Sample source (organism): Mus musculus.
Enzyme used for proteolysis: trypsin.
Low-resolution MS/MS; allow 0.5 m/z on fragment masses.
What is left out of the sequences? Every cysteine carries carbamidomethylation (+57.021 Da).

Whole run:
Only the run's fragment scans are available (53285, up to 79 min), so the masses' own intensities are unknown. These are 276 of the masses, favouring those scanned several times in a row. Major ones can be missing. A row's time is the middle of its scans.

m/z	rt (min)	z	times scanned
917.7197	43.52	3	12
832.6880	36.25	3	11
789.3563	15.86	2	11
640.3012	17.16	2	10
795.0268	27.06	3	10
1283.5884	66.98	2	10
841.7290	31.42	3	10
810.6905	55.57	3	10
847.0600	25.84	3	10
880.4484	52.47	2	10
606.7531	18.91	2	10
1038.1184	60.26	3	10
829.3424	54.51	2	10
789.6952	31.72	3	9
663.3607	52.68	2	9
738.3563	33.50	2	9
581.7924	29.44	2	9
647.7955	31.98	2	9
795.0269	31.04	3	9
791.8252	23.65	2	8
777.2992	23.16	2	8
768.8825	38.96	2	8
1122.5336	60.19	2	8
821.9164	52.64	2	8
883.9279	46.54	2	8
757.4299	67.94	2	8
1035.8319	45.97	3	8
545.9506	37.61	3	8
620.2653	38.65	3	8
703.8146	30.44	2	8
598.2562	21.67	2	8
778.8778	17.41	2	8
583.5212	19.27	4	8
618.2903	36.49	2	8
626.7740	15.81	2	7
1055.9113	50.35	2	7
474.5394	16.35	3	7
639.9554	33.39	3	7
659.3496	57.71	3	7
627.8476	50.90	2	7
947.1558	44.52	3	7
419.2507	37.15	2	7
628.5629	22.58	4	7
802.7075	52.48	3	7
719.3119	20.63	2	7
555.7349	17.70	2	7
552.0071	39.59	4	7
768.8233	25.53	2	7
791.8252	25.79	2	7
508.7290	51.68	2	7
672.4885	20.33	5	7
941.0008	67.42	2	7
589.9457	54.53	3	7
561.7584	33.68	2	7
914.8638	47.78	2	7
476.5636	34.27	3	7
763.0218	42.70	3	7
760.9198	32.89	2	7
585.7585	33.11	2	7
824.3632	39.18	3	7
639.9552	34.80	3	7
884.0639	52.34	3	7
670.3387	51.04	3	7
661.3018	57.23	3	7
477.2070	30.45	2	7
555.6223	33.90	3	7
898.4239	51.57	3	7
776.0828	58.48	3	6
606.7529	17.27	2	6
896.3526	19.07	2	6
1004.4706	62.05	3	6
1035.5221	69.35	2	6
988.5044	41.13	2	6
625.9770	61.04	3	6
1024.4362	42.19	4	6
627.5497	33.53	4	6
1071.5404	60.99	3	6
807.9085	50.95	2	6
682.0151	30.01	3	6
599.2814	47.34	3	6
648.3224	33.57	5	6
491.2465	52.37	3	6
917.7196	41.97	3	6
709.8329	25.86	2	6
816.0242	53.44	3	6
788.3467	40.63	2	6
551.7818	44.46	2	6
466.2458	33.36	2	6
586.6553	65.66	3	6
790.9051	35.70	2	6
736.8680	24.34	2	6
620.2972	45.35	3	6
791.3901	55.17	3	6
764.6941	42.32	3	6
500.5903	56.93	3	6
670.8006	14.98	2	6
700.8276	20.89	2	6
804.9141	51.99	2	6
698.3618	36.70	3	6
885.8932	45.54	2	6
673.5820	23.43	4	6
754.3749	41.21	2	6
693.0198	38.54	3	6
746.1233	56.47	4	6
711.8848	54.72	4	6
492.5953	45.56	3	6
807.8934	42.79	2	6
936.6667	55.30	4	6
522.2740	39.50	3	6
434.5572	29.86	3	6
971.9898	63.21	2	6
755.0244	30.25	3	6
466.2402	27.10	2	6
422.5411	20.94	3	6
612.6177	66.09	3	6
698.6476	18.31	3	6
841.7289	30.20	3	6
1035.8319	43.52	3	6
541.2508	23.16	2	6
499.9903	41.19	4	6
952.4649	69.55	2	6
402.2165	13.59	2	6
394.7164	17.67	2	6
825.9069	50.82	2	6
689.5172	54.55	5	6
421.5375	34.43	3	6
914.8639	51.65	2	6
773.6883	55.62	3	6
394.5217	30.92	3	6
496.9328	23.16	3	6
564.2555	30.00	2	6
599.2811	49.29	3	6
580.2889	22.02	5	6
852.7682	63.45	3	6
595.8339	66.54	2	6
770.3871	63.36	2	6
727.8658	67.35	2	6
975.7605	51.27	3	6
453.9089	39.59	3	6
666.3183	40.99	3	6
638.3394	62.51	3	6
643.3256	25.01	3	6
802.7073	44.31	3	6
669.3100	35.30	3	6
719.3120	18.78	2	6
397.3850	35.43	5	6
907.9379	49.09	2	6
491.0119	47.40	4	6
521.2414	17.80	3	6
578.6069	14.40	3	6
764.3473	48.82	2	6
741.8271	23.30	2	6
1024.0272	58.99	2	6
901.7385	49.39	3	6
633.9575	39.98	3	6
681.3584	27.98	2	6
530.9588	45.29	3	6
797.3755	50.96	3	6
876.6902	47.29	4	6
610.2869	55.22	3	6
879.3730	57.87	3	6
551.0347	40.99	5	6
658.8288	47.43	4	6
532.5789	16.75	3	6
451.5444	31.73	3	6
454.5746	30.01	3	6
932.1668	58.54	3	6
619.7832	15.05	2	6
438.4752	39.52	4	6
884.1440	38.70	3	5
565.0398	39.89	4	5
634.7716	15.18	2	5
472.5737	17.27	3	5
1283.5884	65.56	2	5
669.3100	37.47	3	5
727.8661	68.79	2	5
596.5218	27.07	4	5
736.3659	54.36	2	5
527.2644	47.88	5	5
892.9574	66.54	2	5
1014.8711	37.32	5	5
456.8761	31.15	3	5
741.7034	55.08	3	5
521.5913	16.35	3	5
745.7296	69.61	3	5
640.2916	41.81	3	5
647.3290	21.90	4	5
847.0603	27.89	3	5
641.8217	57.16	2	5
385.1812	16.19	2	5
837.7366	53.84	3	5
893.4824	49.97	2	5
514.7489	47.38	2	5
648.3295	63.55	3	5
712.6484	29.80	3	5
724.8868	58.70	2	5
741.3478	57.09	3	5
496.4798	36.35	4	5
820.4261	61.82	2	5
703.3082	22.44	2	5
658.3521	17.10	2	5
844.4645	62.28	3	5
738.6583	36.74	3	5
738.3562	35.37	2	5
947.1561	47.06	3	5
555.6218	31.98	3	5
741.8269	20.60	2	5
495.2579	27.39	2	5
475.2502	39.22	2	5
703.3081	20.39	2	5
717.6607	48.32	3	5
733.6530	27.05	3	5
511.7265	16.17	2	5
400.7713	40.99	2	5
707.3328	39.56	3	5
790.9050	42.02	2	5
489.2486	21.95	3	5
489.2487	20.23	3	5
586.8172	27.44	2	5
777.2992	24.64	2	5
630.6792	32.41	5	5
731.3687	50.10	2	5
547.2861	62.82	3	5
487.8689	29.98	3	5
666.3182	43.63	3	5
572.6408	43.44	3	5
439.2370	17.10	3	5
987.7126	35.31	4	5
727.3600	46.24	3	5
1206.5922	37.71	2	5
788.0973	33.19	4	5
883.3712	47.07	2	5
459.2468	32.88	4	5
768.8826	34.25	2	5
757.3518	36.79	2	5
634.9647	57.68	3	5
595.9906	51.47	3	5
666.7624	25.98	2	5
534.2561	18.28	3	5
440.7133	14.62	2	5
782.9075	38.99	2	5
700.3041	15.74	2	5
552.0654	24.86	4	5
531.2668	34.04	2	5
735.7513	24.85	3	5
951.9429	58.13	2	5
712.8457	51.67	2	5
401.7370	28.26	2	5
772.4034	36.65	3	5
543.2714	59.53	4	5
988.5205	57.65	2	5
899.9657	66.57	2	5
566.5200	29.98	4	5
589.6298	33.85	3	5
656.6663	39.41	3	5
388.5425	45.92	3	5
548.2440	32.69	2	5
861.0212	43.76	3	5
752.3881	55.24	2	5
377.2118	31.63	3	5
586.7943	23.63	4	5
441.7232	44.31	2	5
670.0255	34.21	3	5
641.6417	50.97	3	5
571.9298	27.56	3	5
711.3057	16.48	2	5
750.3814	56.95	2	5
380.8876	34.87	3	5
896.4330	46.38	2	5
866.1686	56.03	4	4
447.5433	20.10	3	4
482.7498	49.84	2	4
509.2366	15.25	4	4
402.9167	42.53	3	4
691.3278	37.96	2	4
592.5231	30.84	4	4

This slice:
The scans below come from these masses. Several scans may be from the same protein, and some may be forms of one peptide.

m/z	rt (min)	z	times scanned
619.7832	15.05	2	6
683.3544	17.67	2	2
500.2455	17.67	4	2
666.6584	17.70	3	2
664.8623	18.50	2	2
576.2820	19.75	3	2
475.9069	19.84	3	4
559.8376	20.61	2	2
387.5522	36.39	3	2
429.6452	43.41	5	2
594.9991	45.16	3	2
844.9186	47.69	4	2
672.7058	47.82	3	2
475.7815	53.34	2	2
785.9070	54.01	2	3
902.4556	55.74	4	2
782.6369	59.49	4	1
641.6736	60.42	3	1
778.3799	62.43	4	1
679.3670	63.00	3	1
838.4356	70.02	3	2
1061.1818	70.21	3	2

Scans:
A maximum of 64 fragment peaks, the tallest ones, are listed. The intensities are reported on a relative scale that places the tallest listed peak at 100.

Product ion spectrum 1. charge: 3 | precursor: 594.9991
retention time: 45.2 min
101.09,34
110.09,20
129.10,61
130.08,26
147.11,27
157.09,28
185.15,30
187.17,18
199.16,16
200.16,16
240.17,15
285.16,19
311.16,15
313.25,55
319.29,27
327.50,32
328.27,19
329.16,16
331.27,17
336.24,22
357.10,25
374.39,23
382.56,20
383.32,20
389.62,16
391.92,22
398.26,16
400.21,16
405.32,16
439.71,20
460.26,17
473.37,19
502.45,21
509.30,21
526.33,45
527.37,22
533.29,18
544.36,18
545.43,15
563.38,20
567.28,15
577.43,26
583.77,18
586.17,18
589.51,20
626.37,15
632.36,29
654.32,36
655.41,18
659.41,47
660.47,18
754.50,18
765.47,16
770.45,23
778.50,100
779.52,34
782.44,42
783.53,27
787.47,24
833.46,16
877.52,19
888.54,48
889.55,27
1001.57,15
Best candidate: QRLQQQLTQAQEALK
Reliability: 0.98
Protein: Transducin beta-like protein 2 (Tbl2, Q9R099)
Identified fragments:
| m/z | ion |
|---|---|
| 101.09 | a1 |
| 129.10 | y1-H2O |
| 147.11 | y1 |
| 285.16 | b2 |
| 313.25 | y3-H2O |
| 327.50 | b5^2 |
| 331.27 | y3 |
| 391.92 | b6^2 |
| 398.26 | b3 |
| 460.26 | y4 |
| 509.30 | b4-NH3 |
| 526.33 | b4 |
| 626.37 | a5 |
| 654.32 | b5 |
| 655.41 | b5+i |
| 659.41 | y6 |
| 660.47 | y6+i |
| 754.50 | a6 |
| 770.45 | y7-NH3 |
| 782.44 | b6 |
| 783.53 | b6+i |
| 787.47 | y7 |
| 877.52 | b7-H2O |
| 888.54 | y8 |
| 889.55 | y8+i |
| 1001.57 | y9 |

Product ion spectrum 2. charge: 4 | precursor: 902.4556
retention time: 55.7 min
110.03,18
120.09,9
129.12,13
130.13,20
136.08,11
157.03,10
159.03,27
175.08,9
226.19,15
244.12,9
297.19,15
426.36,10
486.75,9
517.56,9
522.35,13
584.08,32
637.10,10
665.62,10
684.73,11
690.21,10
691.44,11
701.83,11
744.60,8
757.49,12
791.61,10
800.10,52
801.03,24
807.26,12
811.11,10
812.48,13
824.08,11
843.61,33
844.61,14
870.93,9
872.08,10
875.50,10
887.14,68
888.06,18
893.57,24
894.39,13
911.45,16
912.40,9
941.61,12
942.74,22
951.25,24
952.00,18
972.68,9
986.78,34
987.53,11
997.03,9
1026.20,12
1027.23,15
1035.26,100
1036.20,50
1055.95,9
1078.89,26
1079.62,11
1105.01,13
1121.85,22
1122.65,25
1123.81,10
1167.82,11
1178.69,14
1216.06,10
Best candidate: ALTHVTNSSPIGWSSPAQSSPANFNSRPVVSPSAR
Reliability: 0.90
Protein: MICAL-like protein 2 (Micall2, Q3TN34)
Identified fragments:
| m/z | ion |
|---|---|
| 110.03 | imm(H) |
| 120.09 | imm(F) |
| 159.03 | imm(W) |
| 175.08 | y1 |
| 522.35 | b5 |
| 800.10 | y15^2 |
| 812.48 | y8 |
| 843.61 | y16^2 |
| 887.14 | y17^2 |
| 911.45 | b9 |
| 912.40 | b9+i |
| 951.25 | y18^2 |
| 986.78 | y19^2 |
| 1035.26 | y20^2 |
| 1078.89 | y21^2 |
| 1178.69 | b12 |

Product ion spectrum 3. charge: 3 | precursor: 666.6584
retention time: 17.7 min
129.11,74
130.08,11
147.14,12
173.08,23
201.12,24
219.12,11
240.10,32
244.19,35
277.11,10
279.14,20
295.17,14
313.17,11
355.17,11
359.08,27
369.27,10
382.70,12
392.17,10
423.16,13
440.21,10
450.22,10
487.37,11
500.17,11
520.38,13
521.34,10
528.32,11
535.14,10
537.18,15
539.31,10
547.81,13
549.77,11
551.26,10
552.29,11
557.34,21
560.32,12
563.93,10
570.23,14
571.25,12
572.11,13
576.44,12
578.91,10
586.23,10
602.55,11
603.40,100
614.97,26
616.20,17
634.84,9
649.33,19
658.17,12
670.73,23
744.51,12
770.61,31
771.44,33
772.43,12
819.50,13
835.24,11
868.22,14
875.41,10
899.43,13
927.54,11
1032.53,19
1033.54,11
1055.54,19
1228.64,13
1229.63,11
Best candidate: AEEKPSQPVCQKENEPK
Reliability: 0.99
Protein: Transducin beta-like protein 2 (Tbl2, Q9R099)
Identified fragments:
| m/z | ion |
|---|---|
| 129.11 | y1-H2O |
| 147.14 | y1 |
| 173.08 | a2 |
| 201.12 | b2 |
| 244.19 | y2 |
| 440.21 | b4-H2O |
| 487.37 | y4 |
| 557.34 | y9-H2O^2 or y14^3 |
| 563.93 | b10^2 |
| 614.97 | y10^2 |
| 744.51 | y6 |
| 770.61 | y13^2 |
| 835.24 | y14^2 |
| 899.43 | y15^2 |
| 1032.53 | y8 |
| 1033.54 | y8+i |
| 1228.64 | y10 |
| 1229.63 | y10+i |

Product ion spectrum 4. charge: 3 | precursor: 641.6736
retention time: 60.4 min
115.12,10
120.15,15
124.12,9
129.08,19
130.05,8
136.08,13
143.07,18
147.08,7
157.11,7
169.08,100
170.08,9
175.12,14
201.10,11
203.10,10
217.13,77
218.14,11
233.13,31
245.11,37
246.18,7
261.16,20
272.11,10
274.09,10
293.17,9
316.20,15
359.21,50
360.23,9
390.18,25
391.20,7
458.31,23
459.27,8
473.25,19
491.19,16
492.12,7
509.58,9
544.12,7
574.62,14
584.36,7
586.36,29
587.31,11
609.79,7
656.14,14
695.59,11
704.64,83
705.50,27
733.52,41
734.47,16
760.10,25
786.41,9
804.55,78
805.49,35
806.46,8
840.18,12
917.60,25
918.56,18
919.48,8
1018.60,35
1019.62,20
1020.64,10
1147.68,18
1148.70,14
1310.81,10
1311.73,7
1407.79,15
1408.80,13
Best candidate: LMAAEPYETIAFKVPSR
Reliability: 0.99
Protein: Splicing factor 3A subunit 2 (Sf3a2, Q62203)
Identified fragments:
| m/z | ion |
|---|---|
| 120.15 | imm(F) |
| 136.08 | imm(Y) |
| 157.11 | y1-H2O |
| 175.12 | y1 |
| 217.13 | a2 |
| 245.11 | b2 |
| 316.20 | b3 |
| 359.21 | y3 |
| 360.23 | y3+i |
| 458.31 | y4 |
| 574.62 | y10^2 |
| 586.36 | y5 |
| 587.31 | y5+i |
| 656.14 | y11^2 |
| 695.59 | y12-H2O^2 |
| 704.64 | y12^2 |
| 733.52 | y6 or b13^2 |
| 760.10 | y13-H2O^2 |
| 786.41 | y7-H2O |
| 804.55 | y7 |
| 805.49 | y7+i |
| 840.18 | y15^2 |
| 917.60 | y8 |
| 918.56 | y8+i |
| 1018.60 | y9 |
| 1019.62 | y9+i |
| 1147.68 | y10 |
| 1148.70 | y10+i |
| 1310.81 | y11 |
| 1311.73 | y11+i |
| 1407.79 | y12 |
| 1408.80 | y12+i |

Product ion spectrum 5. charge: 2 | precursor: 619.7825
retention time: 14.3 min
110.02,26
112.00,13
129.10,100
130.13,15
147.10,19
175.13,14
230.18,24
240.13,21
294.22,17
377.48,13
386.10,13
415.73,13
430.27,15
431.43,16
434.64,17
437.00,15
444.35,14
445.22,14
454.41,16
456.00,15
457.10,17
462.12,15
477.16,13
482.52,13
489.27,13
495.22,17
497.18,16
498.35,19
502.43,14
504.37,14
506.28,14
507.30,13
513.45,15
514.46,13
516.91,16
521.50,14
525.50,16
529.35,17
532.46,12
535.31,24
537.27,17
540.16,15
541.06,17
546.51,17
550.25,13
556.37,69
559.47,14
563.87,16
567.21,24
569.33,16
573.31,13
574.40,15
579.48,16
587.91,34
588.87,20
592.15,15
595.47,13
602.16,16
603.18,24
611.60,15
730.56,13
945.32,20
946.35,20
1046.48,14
Best candidate: KEQESEVDM[+15.9949]K
Reliability: 0.99
Protein: NADH dehydrogenase [ubiquinone] iron-sulfur protein 8, mitochondrial (Ndufs8, Q8K3J1)
Identified fragments:
| m/z | ion |
|---|---|
| 129.10 | y1-H2O |
| 147.10 | y1 |
| 230.18 | a2 |
| 240.13 | b2-H2O |
| 294.22 | y2 |
| 386.10 | b3 |
| 497.18 | b4-H2O |
| 498.35 | b4-NH3 |
| 602.16 | b5 |
| 945.32 | b8 |

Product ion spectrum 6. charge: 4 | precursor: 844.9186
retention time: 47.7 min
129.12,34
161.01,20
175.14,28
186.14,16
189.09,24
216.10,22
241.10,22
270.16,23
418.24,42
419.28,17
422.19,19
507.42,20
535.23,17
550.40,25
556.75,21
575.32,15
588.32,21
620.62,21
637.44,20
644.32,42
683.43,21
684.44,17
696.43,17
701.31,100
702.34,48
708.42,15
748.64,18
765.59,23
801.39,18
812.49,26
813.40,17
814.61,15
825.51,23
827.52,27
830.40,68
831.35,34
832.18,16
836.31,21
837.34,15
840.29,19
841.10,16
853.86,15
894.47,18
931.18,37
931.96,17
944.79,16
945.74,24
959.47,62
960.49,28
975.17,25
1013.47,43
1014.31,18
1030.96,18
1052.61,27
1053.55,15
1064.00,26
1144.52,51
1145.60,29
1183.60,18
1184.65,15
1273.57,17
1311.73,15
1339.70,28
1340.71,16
Best candidate: TSVGSRPQAEVAGVKGPGPISQEGQEEGPEGWR
Reliability: 0.99
Protein: MICAL-like protein 2 (Micall2, Q3TN34)
Identified fragments:
| m/z | ion |
|---|---|
| 161.01 | a2 |
| 175.14 | y1 |
| 189.09 | b2 |
| 270.16 | b3-H2O |
| 418.24 | y3 |
| 419.28 | y3+i |
| 507.42 | b10^2 |
| 556.75 | b11^2 |
| 588.32 | b6 |
| 637.44 | y11^2 |
| 644.32 | y5 |
| 701.31 | y6 |
| 702.34 | y6+i |
| 830.40 | y7 |
| 831.35 | y7+i |
| 959.47 | y8 |
| 960.49 | y8+i |
| 1013.47 | b10 |
| 1014.31 | b10+i |
| 1052.61 | b22^2 |
| 1144.52 | y10 |
| 1183.60 | b12 |
| 1184.65 | b12+i |
| 1273.57 | y11 |
| 1311.73 | a14 |
| 1339.70 | b14 |
| 1340.71 | b14+i |

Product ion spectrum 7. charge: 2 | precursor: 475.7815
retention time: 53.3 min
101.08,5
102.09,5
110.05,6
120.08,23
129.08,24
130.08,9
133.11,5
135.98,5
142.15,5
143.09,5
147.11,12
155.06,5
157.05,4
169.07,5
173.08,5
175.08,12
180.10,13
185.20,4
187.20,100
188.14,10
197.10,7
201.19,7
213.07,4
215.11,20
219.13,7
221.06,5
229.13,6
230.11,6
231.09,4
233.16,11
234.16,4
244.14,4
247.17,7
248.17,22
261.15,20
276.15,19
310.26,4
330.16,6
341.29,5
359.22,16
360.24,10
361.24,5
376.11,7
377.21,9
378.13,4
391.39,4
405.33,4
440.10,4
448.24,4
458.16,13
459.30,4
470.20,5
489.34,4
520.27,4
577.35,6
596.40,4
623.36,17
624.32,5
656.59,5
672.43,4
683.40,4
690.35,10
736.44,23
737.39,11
Best candidate: TIIFVETK
Reliability: 0.90
Protein: Probable ATP-dependent RNA helicase DDX17 (Ddx17, Q501J6)
Identified fragments:
| m/z | ion |
|---|---|
| 120.08 | imm(F) |
| 129.08 | y1-H2O |
| 147.11 | y1 |
| 187.20 | a2 |
| 197.10 | b2-H2O |
| 215.11 | b2 |
| 248.17 | y2 |
| 310.26 | b3-H2O |
| 359.22 | y3-H2O |
| 377.21 | y3 |
| 623.36 | y5 |
| 624.32 | y5+i |
| 736.44 | y6 |
| 737.39 | y6+i |

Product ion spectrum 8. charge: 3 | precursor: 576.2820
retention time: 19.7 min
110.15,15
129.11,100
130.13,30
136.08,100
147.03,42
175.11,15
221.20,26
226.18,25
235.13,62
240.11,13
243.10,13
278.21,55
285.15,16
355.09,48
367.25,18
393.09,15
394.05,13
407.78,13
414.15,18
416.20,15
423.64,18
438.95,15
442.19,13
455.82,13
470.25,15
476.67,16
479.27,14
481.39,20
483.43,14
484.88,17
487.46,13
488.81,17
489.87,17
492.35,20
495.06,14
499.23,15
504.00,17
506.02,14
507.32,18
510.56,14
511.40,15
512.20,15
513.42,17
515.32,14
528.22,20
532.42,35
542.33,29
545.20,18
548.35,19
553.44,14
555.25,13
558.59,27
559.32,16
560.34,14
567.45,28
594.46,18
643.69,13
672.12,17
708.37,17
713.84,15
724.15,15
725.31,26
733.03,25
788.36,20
Best candidate: YVNKKEQESEVDMK
Reliability: 0.99
Protein: NADH dehydrogenase [ubiquinone] iron-sulfur protein 8, mitochondrial (Ndufs8, Q8K3J1)
Identified fragments:
| m/z | ion |
|---|---|
| 129.11 | y1-H2O |
| 136.08 | imm(Y) |
| 147.03 | y1 |
| 235.13 | a2 |
| 278.21 | y2 |
| 355.09 | y6^2 |
| 393.09 | y3 |
| 483.43 | y8^2 |
| 492.35 | y4 |
| 510.56 | b8^2 |
| 708.37 | y6 |
| 725.31 | b12^2 |
| 733.03 | y12^2 |

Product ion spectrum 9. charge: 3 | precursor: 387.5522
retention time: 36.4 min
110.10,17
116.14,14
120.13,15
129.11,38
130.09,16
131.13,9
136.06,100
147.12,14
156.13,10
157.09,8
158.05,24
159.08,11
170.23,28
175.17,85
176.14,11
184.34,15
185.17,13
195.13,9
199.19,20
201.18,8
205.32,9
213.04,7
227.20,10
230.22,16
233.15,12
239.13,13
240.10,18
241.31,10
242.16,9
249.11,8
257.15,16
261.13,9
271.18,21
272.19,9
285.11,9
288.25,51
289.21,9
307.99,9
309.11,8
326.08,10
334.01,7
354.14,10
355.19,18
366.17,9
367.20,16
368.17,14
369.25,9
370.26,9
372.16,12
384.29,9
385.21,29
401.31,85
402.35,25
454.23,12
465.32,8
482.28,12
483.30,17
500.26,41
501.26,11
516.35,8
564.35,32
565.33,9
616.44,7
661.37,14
Best candidate: KQQDPYLLR
Reliability: 0.99
Protein: Transducin beta-like protein 2 (Tbl2, Q9R099)
Identified fragments:
| m/z | ion |
|---|---|
| 129.11 | b2^2 |
| 136.06 | imm(Y) |
| 175.17 | y1 |
| 201.18 | y3^2 |
| 239.13 | b2-H2O |
| 240.10 | b2-NH3 |
| 257.15 | b2 |
| 271.18 | y2-NH3 |
| 288.25 | y2 |
| 367.20 | b3-H2O |
| 384.29 | y3-NH3 |
| 385.21 | b3 |
| 401.31 | y3 |
| 402.35 | y3+i |
| 482.28 | b4-H2O |
| 500.26 | b4 |
| 501.26 | b4+i |
| 564.35 | y4 |
| 565.33 | y4+i |
| 661.37 | y5 |

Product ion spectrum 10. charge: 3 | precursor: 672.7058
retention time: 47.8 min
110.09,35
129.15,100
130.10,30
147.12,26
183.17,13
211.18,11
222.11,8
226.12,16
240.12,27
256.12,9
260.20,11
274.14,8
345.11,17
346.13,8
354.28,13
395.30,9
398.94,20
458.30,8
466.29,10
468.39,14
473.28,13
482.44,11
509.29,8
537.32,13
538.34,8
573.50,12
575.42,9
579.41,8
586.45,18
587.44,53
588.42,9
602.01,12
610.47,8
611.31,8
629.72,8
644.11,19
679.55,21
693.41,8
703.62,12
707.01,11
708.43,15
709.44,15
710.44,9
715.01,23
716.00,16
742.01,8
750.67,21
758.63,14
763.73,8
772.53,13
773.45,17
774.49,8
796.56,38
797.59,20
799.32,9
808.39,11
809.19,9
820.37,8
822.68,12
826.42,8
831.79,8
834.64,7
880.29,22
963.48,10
Best candidate: EKPQQHSFTHPLLAAALK
Reliability: 0.98
Protein: Transducin beta-like protein 2 (Tbl2, Q9R099)
Identified fragments:
| m/z | ion |
|---|---|
| 110.09 | imm(H) |
| 129.15 | y1-H2O |
| 147.12 | y1 |
| 240.12 | b2-H2O |
| 260.20 | y2 |
| 398.94 | y8^2 |
| 458.30 | y9-H2O^2 |
| 466.29 | b4-NH3 |
| 473.28 | y5 |
| 586.45 | y6 |
| 587.44 | y16^3 |
| 602.01 | b10-H2O^2 |
| 611.31 | b5 |
| 629.72 | y17^3 |
| 703.62 | y13^2 |
| 707.01 | b12-H2O^2 |
| 772.53 | b13^2 |
| 796.56 | y8 |
| 797.59 | y8+i |
| 808.39 | b14^2 |
| 831.79 | y15^2 |
| 834.64 | b15-H2O^2 |
| 880.29 | y16^2 |

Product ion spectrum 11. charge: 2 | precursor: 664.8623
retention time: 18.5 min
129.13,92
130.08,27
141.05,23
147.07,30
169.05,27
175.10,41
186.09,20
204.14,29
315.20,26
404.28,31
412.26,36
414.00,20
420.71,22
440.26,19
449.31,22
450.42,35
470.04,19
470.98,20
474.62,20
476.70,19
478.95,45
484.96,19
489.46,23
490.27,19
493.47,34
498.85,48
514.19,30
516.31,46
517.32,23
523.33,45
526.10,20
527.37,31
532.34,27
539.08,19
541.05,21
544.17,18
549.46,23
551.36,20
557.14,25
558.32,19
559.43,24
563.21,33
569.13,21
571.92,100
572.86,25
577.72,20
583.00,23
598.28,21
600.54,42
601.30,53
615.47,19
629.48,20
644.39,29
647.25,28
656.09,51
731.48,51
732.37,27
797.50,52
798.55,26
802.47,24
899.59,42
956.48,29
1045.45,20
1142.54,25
Best candidate: VPSREIDKAEGK
Reliability: 0.98
Protein: Splicing factor 3A subunit 2 (Sf3a2, Q62203)
Identified fragments:
| m/z | ion |
|---|---|
| 129.13 | y1-H2O |
| 147.07 | y1 |
| 169.05 | a2 |
| 186.09 | y2-H2O |
| 204.14 | y2 |
| 315.20 | y3-H2O or y6-H2O^2 |
| 404.28 | y4 |
| 412.26 | a4 |
| 440.26 | b4 |
| 498.85 | b9^2 |
| 523.33 | y9^2 |
| 532.34 | y5 |
| 551.36 | b5-H2O |
| 569.13 | b5 |
| 615.47 | y11^2 |
| 647.25 | y6 |
| 656.09 | parent-H2O^2 |
| 797.50 | b7 |
| 798.55 | b7+i |
| 1045.45 | y9 |

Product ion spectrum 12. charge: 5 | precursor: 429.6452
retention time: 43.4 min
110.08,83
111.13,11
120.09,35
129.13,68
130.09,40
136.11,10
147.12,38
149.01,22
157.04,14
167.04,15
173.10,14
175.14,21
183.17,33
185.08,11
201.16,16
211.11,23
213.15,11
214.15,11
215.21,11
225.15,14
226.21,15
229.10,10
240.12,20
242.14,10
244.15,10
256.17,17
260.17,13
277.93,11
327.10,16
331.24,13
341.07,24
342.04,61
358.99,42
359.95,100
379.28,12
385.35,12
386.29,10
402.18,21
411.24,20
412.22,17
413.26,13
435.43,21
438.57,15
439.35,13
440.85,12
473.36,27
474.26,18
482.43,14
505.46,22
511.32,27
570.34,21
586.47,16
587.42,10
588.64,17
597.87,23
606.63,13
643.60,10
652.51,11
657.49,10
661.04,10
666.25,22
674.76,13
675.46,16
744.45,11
Relative to scan 10, this peptide measures about 128.09 Da heavier. Recurring here: scan 10's y1, y2, y5 and y6.
Best candidate: KEKPQQHSFTHPLLAAALK
Reliability: 0.99
Protein: Transducin beta-like protein 2 (Tbl2, Q9R099)
Identified fragments:
| m/z | ion |
|---|---|
| 110.08 | imm(H) |
| 120.09 | imm(F) |
| 129.13 | y1-H2O |
| 147.12 | y1 |
| 240.12 | b2-H2O |
| 242.14 | b4^2 or y2-H2O |
| 260.17 | y2 |
| 331.24 | y3 |
| 402.18 | y4 |
| 473.36 | y5 |
| 482.43 | b8^2 |
| 586.47 | y6 |
| 606.63 | b10^2 |
| 674.76 | b11^2 |

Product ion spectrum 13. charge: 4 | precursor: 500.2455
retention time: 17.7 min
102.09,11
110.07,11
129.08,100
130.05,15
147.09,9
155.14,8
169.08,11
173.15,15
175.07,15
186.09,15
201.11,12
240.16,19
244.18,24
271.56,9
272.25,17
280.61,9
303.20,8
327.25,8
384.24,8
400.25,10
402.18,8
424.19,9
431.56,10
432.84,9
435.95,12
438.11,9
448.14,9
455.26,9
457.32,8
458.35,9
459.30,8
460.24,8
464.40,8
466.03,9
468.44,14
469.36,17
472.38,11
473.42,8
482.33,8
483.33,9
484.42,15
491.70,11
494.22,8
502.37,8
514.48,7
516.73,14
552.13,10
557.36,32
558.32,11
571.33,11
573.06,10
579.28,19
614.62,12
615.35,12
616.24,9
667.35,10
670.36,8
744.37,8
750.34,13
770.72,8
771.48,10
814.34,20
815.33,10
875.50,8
The same neutral mass as scan 3, at another charge and at about the same time. Shared peaks include scan 3's b2, y1, y2, y6 and y13^2.
Best candidate: AEEKPSQPVCQKENEPK
Reliability: 0.99
Protein: Transducin beta-like protein 2 (Tbl2, Q9R099)
Identified fragments:
| m/z | ion |
|---|---|
| 129.08 | y1-H2O |
| 147.09 | y1 |
| 173.15 | a2 |
| 201.11 | b2 |
| 244.18 | y2 |
| 458.35 | b4 |
| 514.48 | y13^3 |
| 516.73 | y8^2 |
| 557.36 | y14^3 or y9-H2O^2 |
| 744.37 | y6 |
| 770.72 | y13^2 |

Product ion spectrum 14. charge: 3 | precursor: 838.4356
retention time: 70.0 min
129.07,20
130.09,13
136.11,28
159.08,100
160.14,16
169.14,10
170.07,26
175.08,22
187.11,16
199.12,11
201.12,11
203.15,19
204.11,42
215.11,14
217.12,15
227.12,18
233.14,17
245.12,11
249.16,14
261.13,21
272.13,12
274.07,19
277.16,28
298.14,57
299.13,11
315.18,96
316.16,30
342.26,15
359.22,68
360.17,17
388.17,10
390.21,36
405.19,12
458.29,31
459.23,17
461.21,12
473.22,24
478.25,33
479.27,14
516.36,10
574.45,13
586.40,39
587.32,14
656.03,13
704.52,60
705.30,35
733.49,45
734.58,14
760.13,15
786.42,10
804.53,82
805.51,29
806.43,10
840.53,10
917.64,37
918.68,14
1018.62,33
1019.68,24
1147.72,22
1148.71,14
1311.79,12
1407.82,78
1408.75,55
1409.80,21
Against scan 4, the neutral mass is about 590.29 Da heavier. Shared peaks include that scan's y7, y8, y9, y10, y10^2, y11^2, y12 and y12^2.
Best candidate: WQYLLMAAEPYETIAFKVPSR
Reliability: 0.99
Protein: Splicing factor 3A subunit 2 (Sf3a2, Q62203)
Identified fragments:
| m/z | ion |
|---|---|
| 136.11 | imm(Y) |
| 159.08 | imm(W) |
| 175.08 | y1 |
| 298.14 | b2-NH3 |
| 315.18 | b2 |
| 342.26 | y3-NH3 |
| 359.22 | y3 |
| 360.17 | y3+i |
| 458.29 | y4 |
| 461.21 | b3-NH3 |
| 478.25 | b3 |
| 479.27 | b3+i |
| 574.45 | y10^2 |
| 586.40 | y5 |
| 587.32 | y5+i |
| 656.03 | y11^2 |
| 704.52 | y12^2 |
| 733.49 | y6 |
| 734.58 | y6+i |
| 760.13 | y13-H2O^2 |
| 786.42 | y7-H2O |
| 804.53 | y7 |
| 805.51 | y7+i |
| 917.64 | y8 |
| 918.68 | y8+i |
| 1018.62 | y9 |
| 1019.68 | y9+i |
| 1147.72 | y10 |
| 1148.71 | y10+i |
| 1407.82 | y12 |
| 1408.75 | y12+i |

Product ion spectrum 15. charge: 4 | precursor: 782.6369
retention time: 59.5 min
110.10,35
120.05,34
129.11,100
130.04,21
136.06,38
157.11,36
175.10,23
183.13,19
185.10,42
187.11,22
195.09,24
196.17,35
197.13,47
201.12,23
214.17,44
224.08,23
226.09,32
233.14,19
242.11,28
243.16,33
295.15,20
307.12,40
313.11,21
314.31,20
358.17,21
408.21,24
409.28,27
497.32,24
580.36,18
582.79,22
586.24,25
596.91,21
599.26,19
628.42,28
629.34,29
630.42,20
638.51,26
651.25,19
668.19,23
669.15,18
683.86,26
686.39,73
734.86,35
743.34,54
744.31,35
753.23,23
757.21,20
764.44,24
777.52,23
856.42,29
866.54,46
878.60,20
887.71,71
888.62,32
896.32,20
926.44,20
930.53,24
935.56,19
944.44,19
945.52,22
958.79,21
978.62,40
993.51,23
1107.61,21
Best candidate: QLALETIDINKDPYFMKNHLGSYECK
Reliability: 0.99
Protein: Splicing factor 3A subunit 2 (Sf3a2, Q62203)
Identified fragments:
| m/z | ion |
|---|---|
| 110.10 | imm(H) |
| 120.05 | imm(F) |
| 129.11 | y1-H2O |
| 136.06 | imm(Y) |
| 214.17 | a2 |
| 224.08 | b2-H2O |
| 242.11 | b2 |
| 295.15 | b3-H2O |
| 307.12 | y2 |
| 313.11 | b3 |
| 408.21 | b4-H2O |
| 409.28 | b4-NH3 |
| 497.32 | y8^2 |
| 599.26 | y4 |
| 628.42 | a6 |
| 683.86 | y11^2 |
| 686.39 | y5 |
| 743.34 | y6 |
| 856.42 | y7 |
| 866.54 | b8-H2O |
| 878.60 | y14-H2O^2 |
| 887.71 | y14^2 |
| 993.51 | y8 |
| 1107.61 | y9 |

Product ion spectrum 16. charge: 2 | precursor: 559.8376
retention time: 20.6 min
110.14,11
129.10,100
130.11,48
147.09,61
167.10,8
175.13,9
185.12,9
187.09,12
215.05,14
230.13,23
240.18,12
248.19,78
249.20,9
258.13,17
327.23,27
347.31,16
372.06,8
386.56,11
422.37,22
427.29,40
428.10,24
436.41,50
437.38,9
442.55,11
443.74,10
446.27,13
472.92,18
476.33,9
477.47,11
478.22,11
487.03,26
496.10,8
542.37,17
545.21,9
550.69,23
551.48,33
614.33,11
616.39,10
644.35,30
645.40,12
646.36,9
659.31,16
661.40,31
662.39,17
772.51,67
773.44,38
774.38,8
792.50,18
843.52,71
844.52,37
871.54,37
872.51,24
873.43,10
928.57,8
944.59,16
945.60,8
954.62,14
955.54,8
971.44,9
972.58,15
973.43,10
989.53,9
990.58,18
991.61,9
Best candidate: IGRPGYKVTK
Reliability: 0.98
Protein: Splicing factor 3A subunit 2 (Sf3a2, Q62203)
Identified fragments:
| m/z | ion |
|---|---|
| 129.10 | y1-H2O |
| 147.09 | y1 |
| 230.13 | y2-H2O |
| 248.19 | y2 |
| 327.23 | b3 |
| 347.31 | y3 |
| 436.41 | b8^2 |
| 616.39 | a6 |
| 644.35 | b6 |
| 645.40 | b6+i |
| 772.51 | b7 |
| 773.44 | b7+i |
| 792.50 | y7 |
| 871.54 | b8 |
| 872.51 | b8+i |
| 944.59 | a9 |
| 954.62 | b9-H2O |
| 972.58 | b9 |
| 973.43 | b9+i |

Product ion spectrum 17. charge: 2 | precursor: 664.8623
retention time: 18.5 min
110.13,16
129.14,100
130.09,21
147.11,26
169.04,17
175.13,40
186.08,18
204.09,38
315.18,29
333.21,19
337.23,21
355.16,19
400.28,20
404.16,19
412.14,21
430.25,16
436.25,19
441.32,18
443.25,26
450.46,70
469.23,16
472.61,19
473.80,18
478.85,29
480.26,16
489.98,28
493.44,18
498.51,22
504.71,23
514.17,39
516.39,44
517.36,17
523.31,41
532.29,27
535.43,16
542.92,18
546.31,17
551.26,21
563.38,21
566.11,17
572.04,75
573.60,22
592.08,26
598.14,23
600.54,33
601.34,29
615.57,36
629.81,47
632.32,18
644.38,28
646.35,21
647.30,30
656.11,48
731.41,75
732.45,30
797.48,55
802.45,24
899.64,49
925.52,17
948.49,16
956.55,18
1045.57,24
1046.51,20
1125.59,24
Same precursor as scan 11 and at about the same time. Shared peaks include scan 11's y1, y2, y4, y5, y6, y9, y9^2 and y11^2.
Best candidate: VPSREIDKAEGK
Reliability: 0.99
Protein: Splicing factor 3A subunit 2 (Sf3a2, Q62203)
Identified fragments:
| m/z | ion |
|---|---|
| 129.14 | y1-H2O |
| 147.11 | y1 |
| 169.04 | a2 |
| 186.08 | y2-H2O |
| 204.09 | y2 |
| 315.18 | y3-H2O or y6-H2O^2 |
| 333.21 | y3 |
| 404.16 | y4 |
| 523.31 | y9^2 |
| 532.29 | y5 |
| 551.26 | b5-H2O |
| 615.57 | y11^2 |
| 647.30 | y6 |
| 656.11 | parent-H2O^2 |
| 797.48 | b7 |
| 925.52 | b8 |
| 1045.57 | y9 |
| 1046.51 | y9+i |
| 1125.59 | b10 |

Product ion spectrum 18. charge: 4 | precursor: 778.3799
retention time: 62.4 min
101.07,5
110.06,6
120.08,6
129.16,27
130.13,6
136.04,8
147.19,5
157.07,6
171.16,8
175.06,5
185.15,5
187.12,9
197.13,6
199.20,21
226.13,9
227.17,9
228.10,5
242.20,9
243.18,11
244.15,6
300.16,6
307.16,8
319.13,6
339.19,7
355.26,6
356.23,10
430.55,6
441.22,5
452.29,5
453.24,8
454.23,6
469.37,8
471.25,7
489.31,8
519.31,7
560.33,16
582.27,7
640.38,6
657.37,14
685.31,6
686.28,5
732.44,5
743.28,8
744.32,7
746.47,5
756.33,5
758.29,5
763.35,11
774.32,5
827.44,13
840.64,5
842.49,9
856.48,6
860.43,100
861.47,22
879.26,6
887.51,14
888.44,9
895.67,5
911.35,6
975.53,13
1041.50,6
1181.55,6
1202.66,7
Against scan 15, this peptide measures about 17.03 Da lighter. The peaks in common include that scan's y2, y6, y7 and y14^2.
Best candidate: [-17.0265]-QLALETIDINKDPYFMKNHLGSYECK
Reliability: 0.90
Protein: Splicing factor 3A subunit 2 (Sf3a2, Q62203)
Identified fragments:
| m/z | ion |
|---|---|
| 110.06 | imm(H) |
| 120.08 | imm(F) |
| 129.16 | y1-H2O |
| 136.04 | imm(Y) |
| 147.19 | y1 |
| 197.13 | a2 |
| 300.16 | y4^2 |
| 307.16 | y2 |
| 582.27 | y4-NH3 |
| 743.28 | y6 |
| 856.48 | y7 |
| 887.51 | y14^2 |
| 975.53 | y8-H2O |

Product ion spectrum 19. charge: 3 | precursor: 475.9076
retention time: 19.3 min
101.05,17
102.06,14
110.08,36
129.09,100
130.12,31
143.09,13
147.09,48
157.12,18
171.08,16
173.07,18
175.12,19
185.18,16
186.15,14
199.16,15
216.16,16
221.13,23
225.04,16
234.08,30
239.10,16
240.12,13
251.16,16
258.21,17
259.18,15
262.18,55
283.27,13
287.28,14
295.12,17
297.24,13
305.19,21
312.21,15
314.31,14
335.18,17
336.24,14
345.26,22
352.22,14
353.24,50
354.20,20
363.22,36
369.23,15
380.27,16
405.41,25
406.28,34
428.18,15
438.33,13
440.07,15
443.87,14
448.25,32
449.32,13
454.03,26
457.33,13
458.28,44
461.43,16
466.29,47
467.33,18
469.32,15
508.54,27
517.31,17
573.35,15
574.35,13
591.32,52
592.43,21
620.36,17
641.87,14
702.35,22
Best candidate: NTHLPGSQGQTASK
Reliability: 0.99
Protein: MICAL-like protein 2 (Micall2, Q3TN34)
Identified fragments:
| m/z | ion |
|---|---|
| 110.08 | imm(H) |
| 129.09 | y1-H2O |
| 147.09 | y1 |
| 216.16 | b2 or y2-H2O |
| 234.08 | y2 |
| 305.19 | y3 |
| 335.18 | b3-H2O |
| 353.24 | b3 |
| 406.28 | y4 |
| 448.25 | b4-H2O |
| 449.32 | b4-H2O+i |
| 466.29 | b4 |
| 467.33 | b4+i |
| 517.31 | y5-NH3 |
| 573.35 | y6-H2O |
| 591.32 | y6 |
| 592.43 | y6+i |
| 620.36 | b6 |

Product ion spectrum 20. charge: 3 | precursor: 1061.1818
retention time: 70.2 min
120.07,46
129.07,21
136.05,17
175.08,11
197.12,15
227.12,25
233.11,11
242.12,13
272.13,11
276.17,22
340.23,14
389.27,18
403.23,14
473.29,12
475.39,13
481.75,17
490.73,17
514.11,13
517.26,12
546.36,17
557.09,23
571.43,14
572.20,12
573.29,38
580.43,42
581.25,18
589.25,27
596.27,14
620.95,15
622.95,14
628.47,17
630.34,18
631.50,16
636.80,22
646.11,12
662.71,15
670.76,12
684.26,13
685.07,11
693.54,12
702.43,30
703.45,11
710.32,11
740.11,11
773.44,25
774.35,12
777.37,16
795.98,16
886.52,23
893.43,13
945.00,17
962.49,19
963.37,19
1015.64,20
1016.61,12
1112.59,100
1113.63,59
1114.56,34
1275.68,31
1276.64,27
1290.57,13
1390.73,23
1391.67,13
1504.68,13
Best candidate: QRDTEM[+15.9949]GQQSLLFQIDYPEIAEGIMPR
Reliability: 0.99
Protein: Splicing factor 3A subunit 2 (Sf3a2, Q62203)
Identified fragments:
| m/z | ion |
|---|---|
| 120.07 | imm(F) |
| 136.05 | imm(Y) |
| 175.08 | y1 |
| 272.13 | y2 |
| 389.27 | b6^2 |
| 403.23 | y3 |
| 473.29 | a4 |
| 481.75 | b8^2 |
| 557.09 | y10^2 |
| 573.29 | y5 |
| 580.43 | b10-H2O^2 |
| 589.25 | b10^2 |
| 630.34 | b5 |
| 646.11 | b11^2 |
| 702.43 | y6 |
| 703.45 | y6+i |
| 773.44 | y7 |
| 774.35 | y7+i |
| 777.37 | b6 |
| 886.52 | y8 |
| 945.00 | b16-H2O^2 |
| 962.49 | b8 |
| 1015.64 | y9 |
| 1016.61 | y9+i |
| 1112.59 | y10 |
| 1113.63 | y10+i |
| 1275.68 | y11 |
| 1290.57 | b11 |
| 1390.73 | y12 |
| 1504.68 | b26^2 |

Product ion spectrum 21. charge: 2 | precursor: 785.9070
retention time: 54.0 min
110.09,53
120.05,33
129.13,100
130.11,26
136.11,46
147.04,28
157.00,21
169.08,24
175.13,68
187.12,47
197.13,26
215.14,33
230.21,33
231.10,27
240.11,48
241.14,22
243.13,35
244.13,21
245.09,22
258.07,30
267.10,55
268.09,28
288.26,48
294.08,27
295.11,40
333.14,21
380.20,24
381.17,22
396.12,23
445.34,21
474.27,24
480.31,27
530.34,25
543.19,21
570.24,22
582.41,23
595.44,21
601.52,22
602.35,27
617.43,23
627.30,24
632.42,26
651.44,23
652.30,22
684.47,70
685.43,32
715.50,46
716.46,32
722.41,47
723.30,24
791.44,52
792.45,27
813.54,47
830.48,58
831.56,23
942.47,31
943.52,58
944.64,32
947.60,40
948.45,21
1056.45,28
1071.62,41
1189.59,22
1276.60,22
Best candidate: LEEQQLDLQGELR
Reliability: 0.99
Protein: MICAL-like protein 2 (Micall2, Q3TN34)
Identified fragments:
| m/z | ion |
|---|---|
| 175.13 | y1 |
| 215.14 | a2 |
| 243.13 | b2 |
| 288.26 | y2 |
| 474.27 | y4 |
| 602.35 | y5 |
| 715.50 | y6 |
| 830.48 | y7 |
| 831.56 | y7+i |
| 943.52 | y8 |
| 944.64 | y8+i |
| 1071.62 | y9 |

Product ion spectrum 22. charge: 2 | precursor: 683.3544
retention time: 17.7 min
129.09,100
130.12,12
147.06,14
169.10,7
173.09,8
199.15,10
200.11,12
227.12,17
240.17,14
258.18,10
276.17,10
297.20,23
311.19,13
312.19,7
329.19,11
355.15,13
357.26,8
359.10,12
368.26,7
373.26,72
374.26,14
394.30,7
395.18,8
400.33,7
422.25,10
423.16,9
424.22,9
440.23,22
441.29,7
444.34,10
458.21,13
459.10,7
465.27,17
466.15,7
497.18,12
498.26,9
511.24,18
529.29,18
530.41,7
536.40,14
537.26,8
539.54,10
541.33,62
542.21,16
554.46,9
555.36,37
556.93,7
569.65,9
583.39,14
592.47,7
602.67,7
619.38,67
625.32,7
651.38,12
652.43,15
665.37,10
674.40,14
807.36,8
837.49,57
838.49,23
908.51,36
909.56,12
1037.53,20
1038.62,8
Best candidate: EAKEAPAQPAPEK
Reliability: 0.99
Protein: a variant or close relative of Splicing factor 3A subunit 2 (Sf3a2, Q62203)
Identified fragments:
| m/z | ion |
|---|---|
| 129.09 | y1-H2O |
| 147.06 | y1 |
| 173.09 | a2 |
| 258.18 | y2-H2O |
| 276.17 | y2 |
| 311.19 | b3-H2O |
| 329.19 | b3 |
| 373.26 | y3 |
| 374.26 | y3+i |
| 440.23 | b4-H2O |
| 444.34 | y4 |
| 458.21 | b4 |
| 511.24 | b5-H2O |
| 529.29 | b5 |
| 530.41 | b5+i |
| 541.33 | y5 |
| 542.21 | y5+i |
| 583.39 | y11^2 |
| 651.38 | y6-H2O |
| 674.40 | parent-H2O^2 |
| 807.36 | b8-H2O |
| 837.49 | y8 |
| 838.49 | y8+i |
| 908.51 | y9 |
| 909.56 | y9+i |
| 1037.53 | y10 |
| 1038.62 | y10+i |

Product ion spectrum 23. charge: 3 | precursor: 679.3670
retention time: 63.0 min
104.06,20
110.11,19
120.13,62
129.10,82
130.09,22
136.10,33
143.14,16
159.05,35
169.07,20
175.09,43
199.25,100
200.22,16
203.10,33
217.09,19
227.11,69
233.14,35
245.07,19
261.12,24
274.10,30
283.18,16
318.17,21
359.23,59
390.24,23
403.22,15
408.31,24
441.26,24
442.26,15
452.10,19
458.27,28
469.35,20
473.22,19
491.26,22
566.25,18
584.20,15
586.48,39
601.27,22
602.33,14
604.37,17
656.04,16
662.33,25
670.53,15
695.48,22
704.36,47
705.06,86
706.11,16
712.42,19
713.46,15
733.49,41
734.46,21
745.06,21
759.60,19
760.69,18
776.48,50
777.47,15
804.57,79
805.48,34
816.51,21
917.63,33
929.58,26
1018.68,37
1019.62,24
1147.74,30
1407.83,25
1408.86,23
Compared with scan 4, this peptide measures about 113.08 Da heavier. Recurring here: scan 4's y5, y7, y8, y9, y10, y11^2, y12 and y12^2.
Best candidate: LLMAAEPYETIAFKVPSR
Reliability: 0.99
Protein: Splicing factor 3A subunit 2 (Sf3a2, Q62203)
Identified fragments:
| m/z | ion |
|---|---|
| 104.06 | imm(M) |
| 120.13 | imm(F) |
| 136.10 | imm(Y) |
| 175.09 | y1 |
| 199.25 | a2 |
| 227.11 | b2 |
| 359.23 | y3 |
| 441.26 | y4-NH3 |
| 458.27 | y4 |
| 586.48 | y5 |
| 604.37 | y16^3 |
| 656.04 | y11^2 |
| 695.48 | y12-H2O^2 |
| 704.36 | y12^2 |
| 733.49 | y6 |
| 734.46 | y6+i |
| 804.57 | y7 |
| 805.48 | y7+i |
| 917.63 | y8 |
| 1018.68 | y9 |
| 1019.62 | y9+i |
| 1147.74 | y10 |
| 1407.83 | y12 |
| 1408.86 | y12+i |

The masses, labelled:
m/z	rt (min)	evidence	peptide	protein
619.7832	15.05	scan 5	KEQESEVDM[+15.9949]K	Ndufs8
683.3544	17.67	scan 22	EAKEAPAQPAPEK	a variant or close relative of Sf3a2
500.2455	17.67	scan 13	AEEKPSQPVCQKENEPK	Tbl2
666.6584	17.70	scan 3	AEEKPSQPVCQKENEPK	Tbl2
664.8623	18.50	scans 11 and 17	VPSREIDKAEGK	Sf3a2
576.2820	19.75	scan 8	YVNKKEQESEVDMK	Ndufs8
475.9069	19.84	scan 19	NTHLPGSQGQTASK	Micall2
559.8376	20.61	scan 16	IGRPGYKVTK	Sf3a2
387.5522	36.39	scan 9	KQQDPYLLR	Tbl2
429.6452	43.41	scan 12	KEKPQQHSFTHPLLAAALK	Tbl2
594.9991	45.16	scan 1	QRLQQQLTQAQEALK	Tbl2
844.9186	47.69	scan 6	TSVGSRPQAEVAGVKGPGPISQEGQEEGPEGWR	Micall2
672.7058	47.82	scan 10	EKPQQHSFTHPLLAAALK	Tbl2
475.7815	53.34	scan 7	TIIFVETK	Ddx17
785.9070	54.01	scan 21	LEEQQLDLQGELR	Micall2
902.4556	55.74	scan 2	ALTHVTNSSPIGWSSPAQSSPANFNSRPVVSPSAR	Micall2
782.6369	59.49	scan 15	QLALETIDINKDPYFMKNHLGSYECK	Sf3a2
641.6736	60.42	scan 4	LMAAEPYETIAFKVPSR	Sf3a2
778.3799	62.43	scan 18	[-17.0265]-QLALETIDINKDPYFMKNHLGSYECK	Sf3a2
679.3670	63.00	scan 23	LLMAAEPYETIAFKVPSR	Sf3a2
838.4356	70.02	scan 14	WQYLLMAAEPYETIAFKVPSR	Sf3a2
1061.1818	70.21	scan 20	QRDTEM[+15.9949]GQQSLLFQIDYPEIAEGIMPR	Sf3a2

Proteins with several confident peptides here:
- Scans 1, 3, 9, 10, 12 and 13: 5 peptides of Transducin beta-like protein 2 (Tbl2, Q9R099). These scans cover residues 34-50, 65-83, 310-318 and 421-435 of its 442 residues.
- Scans 2, 6, 19 and 21: 4 peptides of MICAL-like protein 2 (Micall2, Q3TN34). These scans cover residues 342-390, 665-697 and 913-925 of its 1009 residues.
- Scans 4, 11, 14, 15, 16, 17, 18, 20, 22 and 23: 8 peptides of Splicing factor 3A subunit 2 (Sf3a2, Q62203) or of its close relatives.
- Scans 5 and 8: 2 peptides of NADH dehydrogenase [ubiquinone] iron-sulfur protein 8, mitochondrial (Ndufs8, Q8K3J1). These scans cover residues 38-51 of its 212 residues.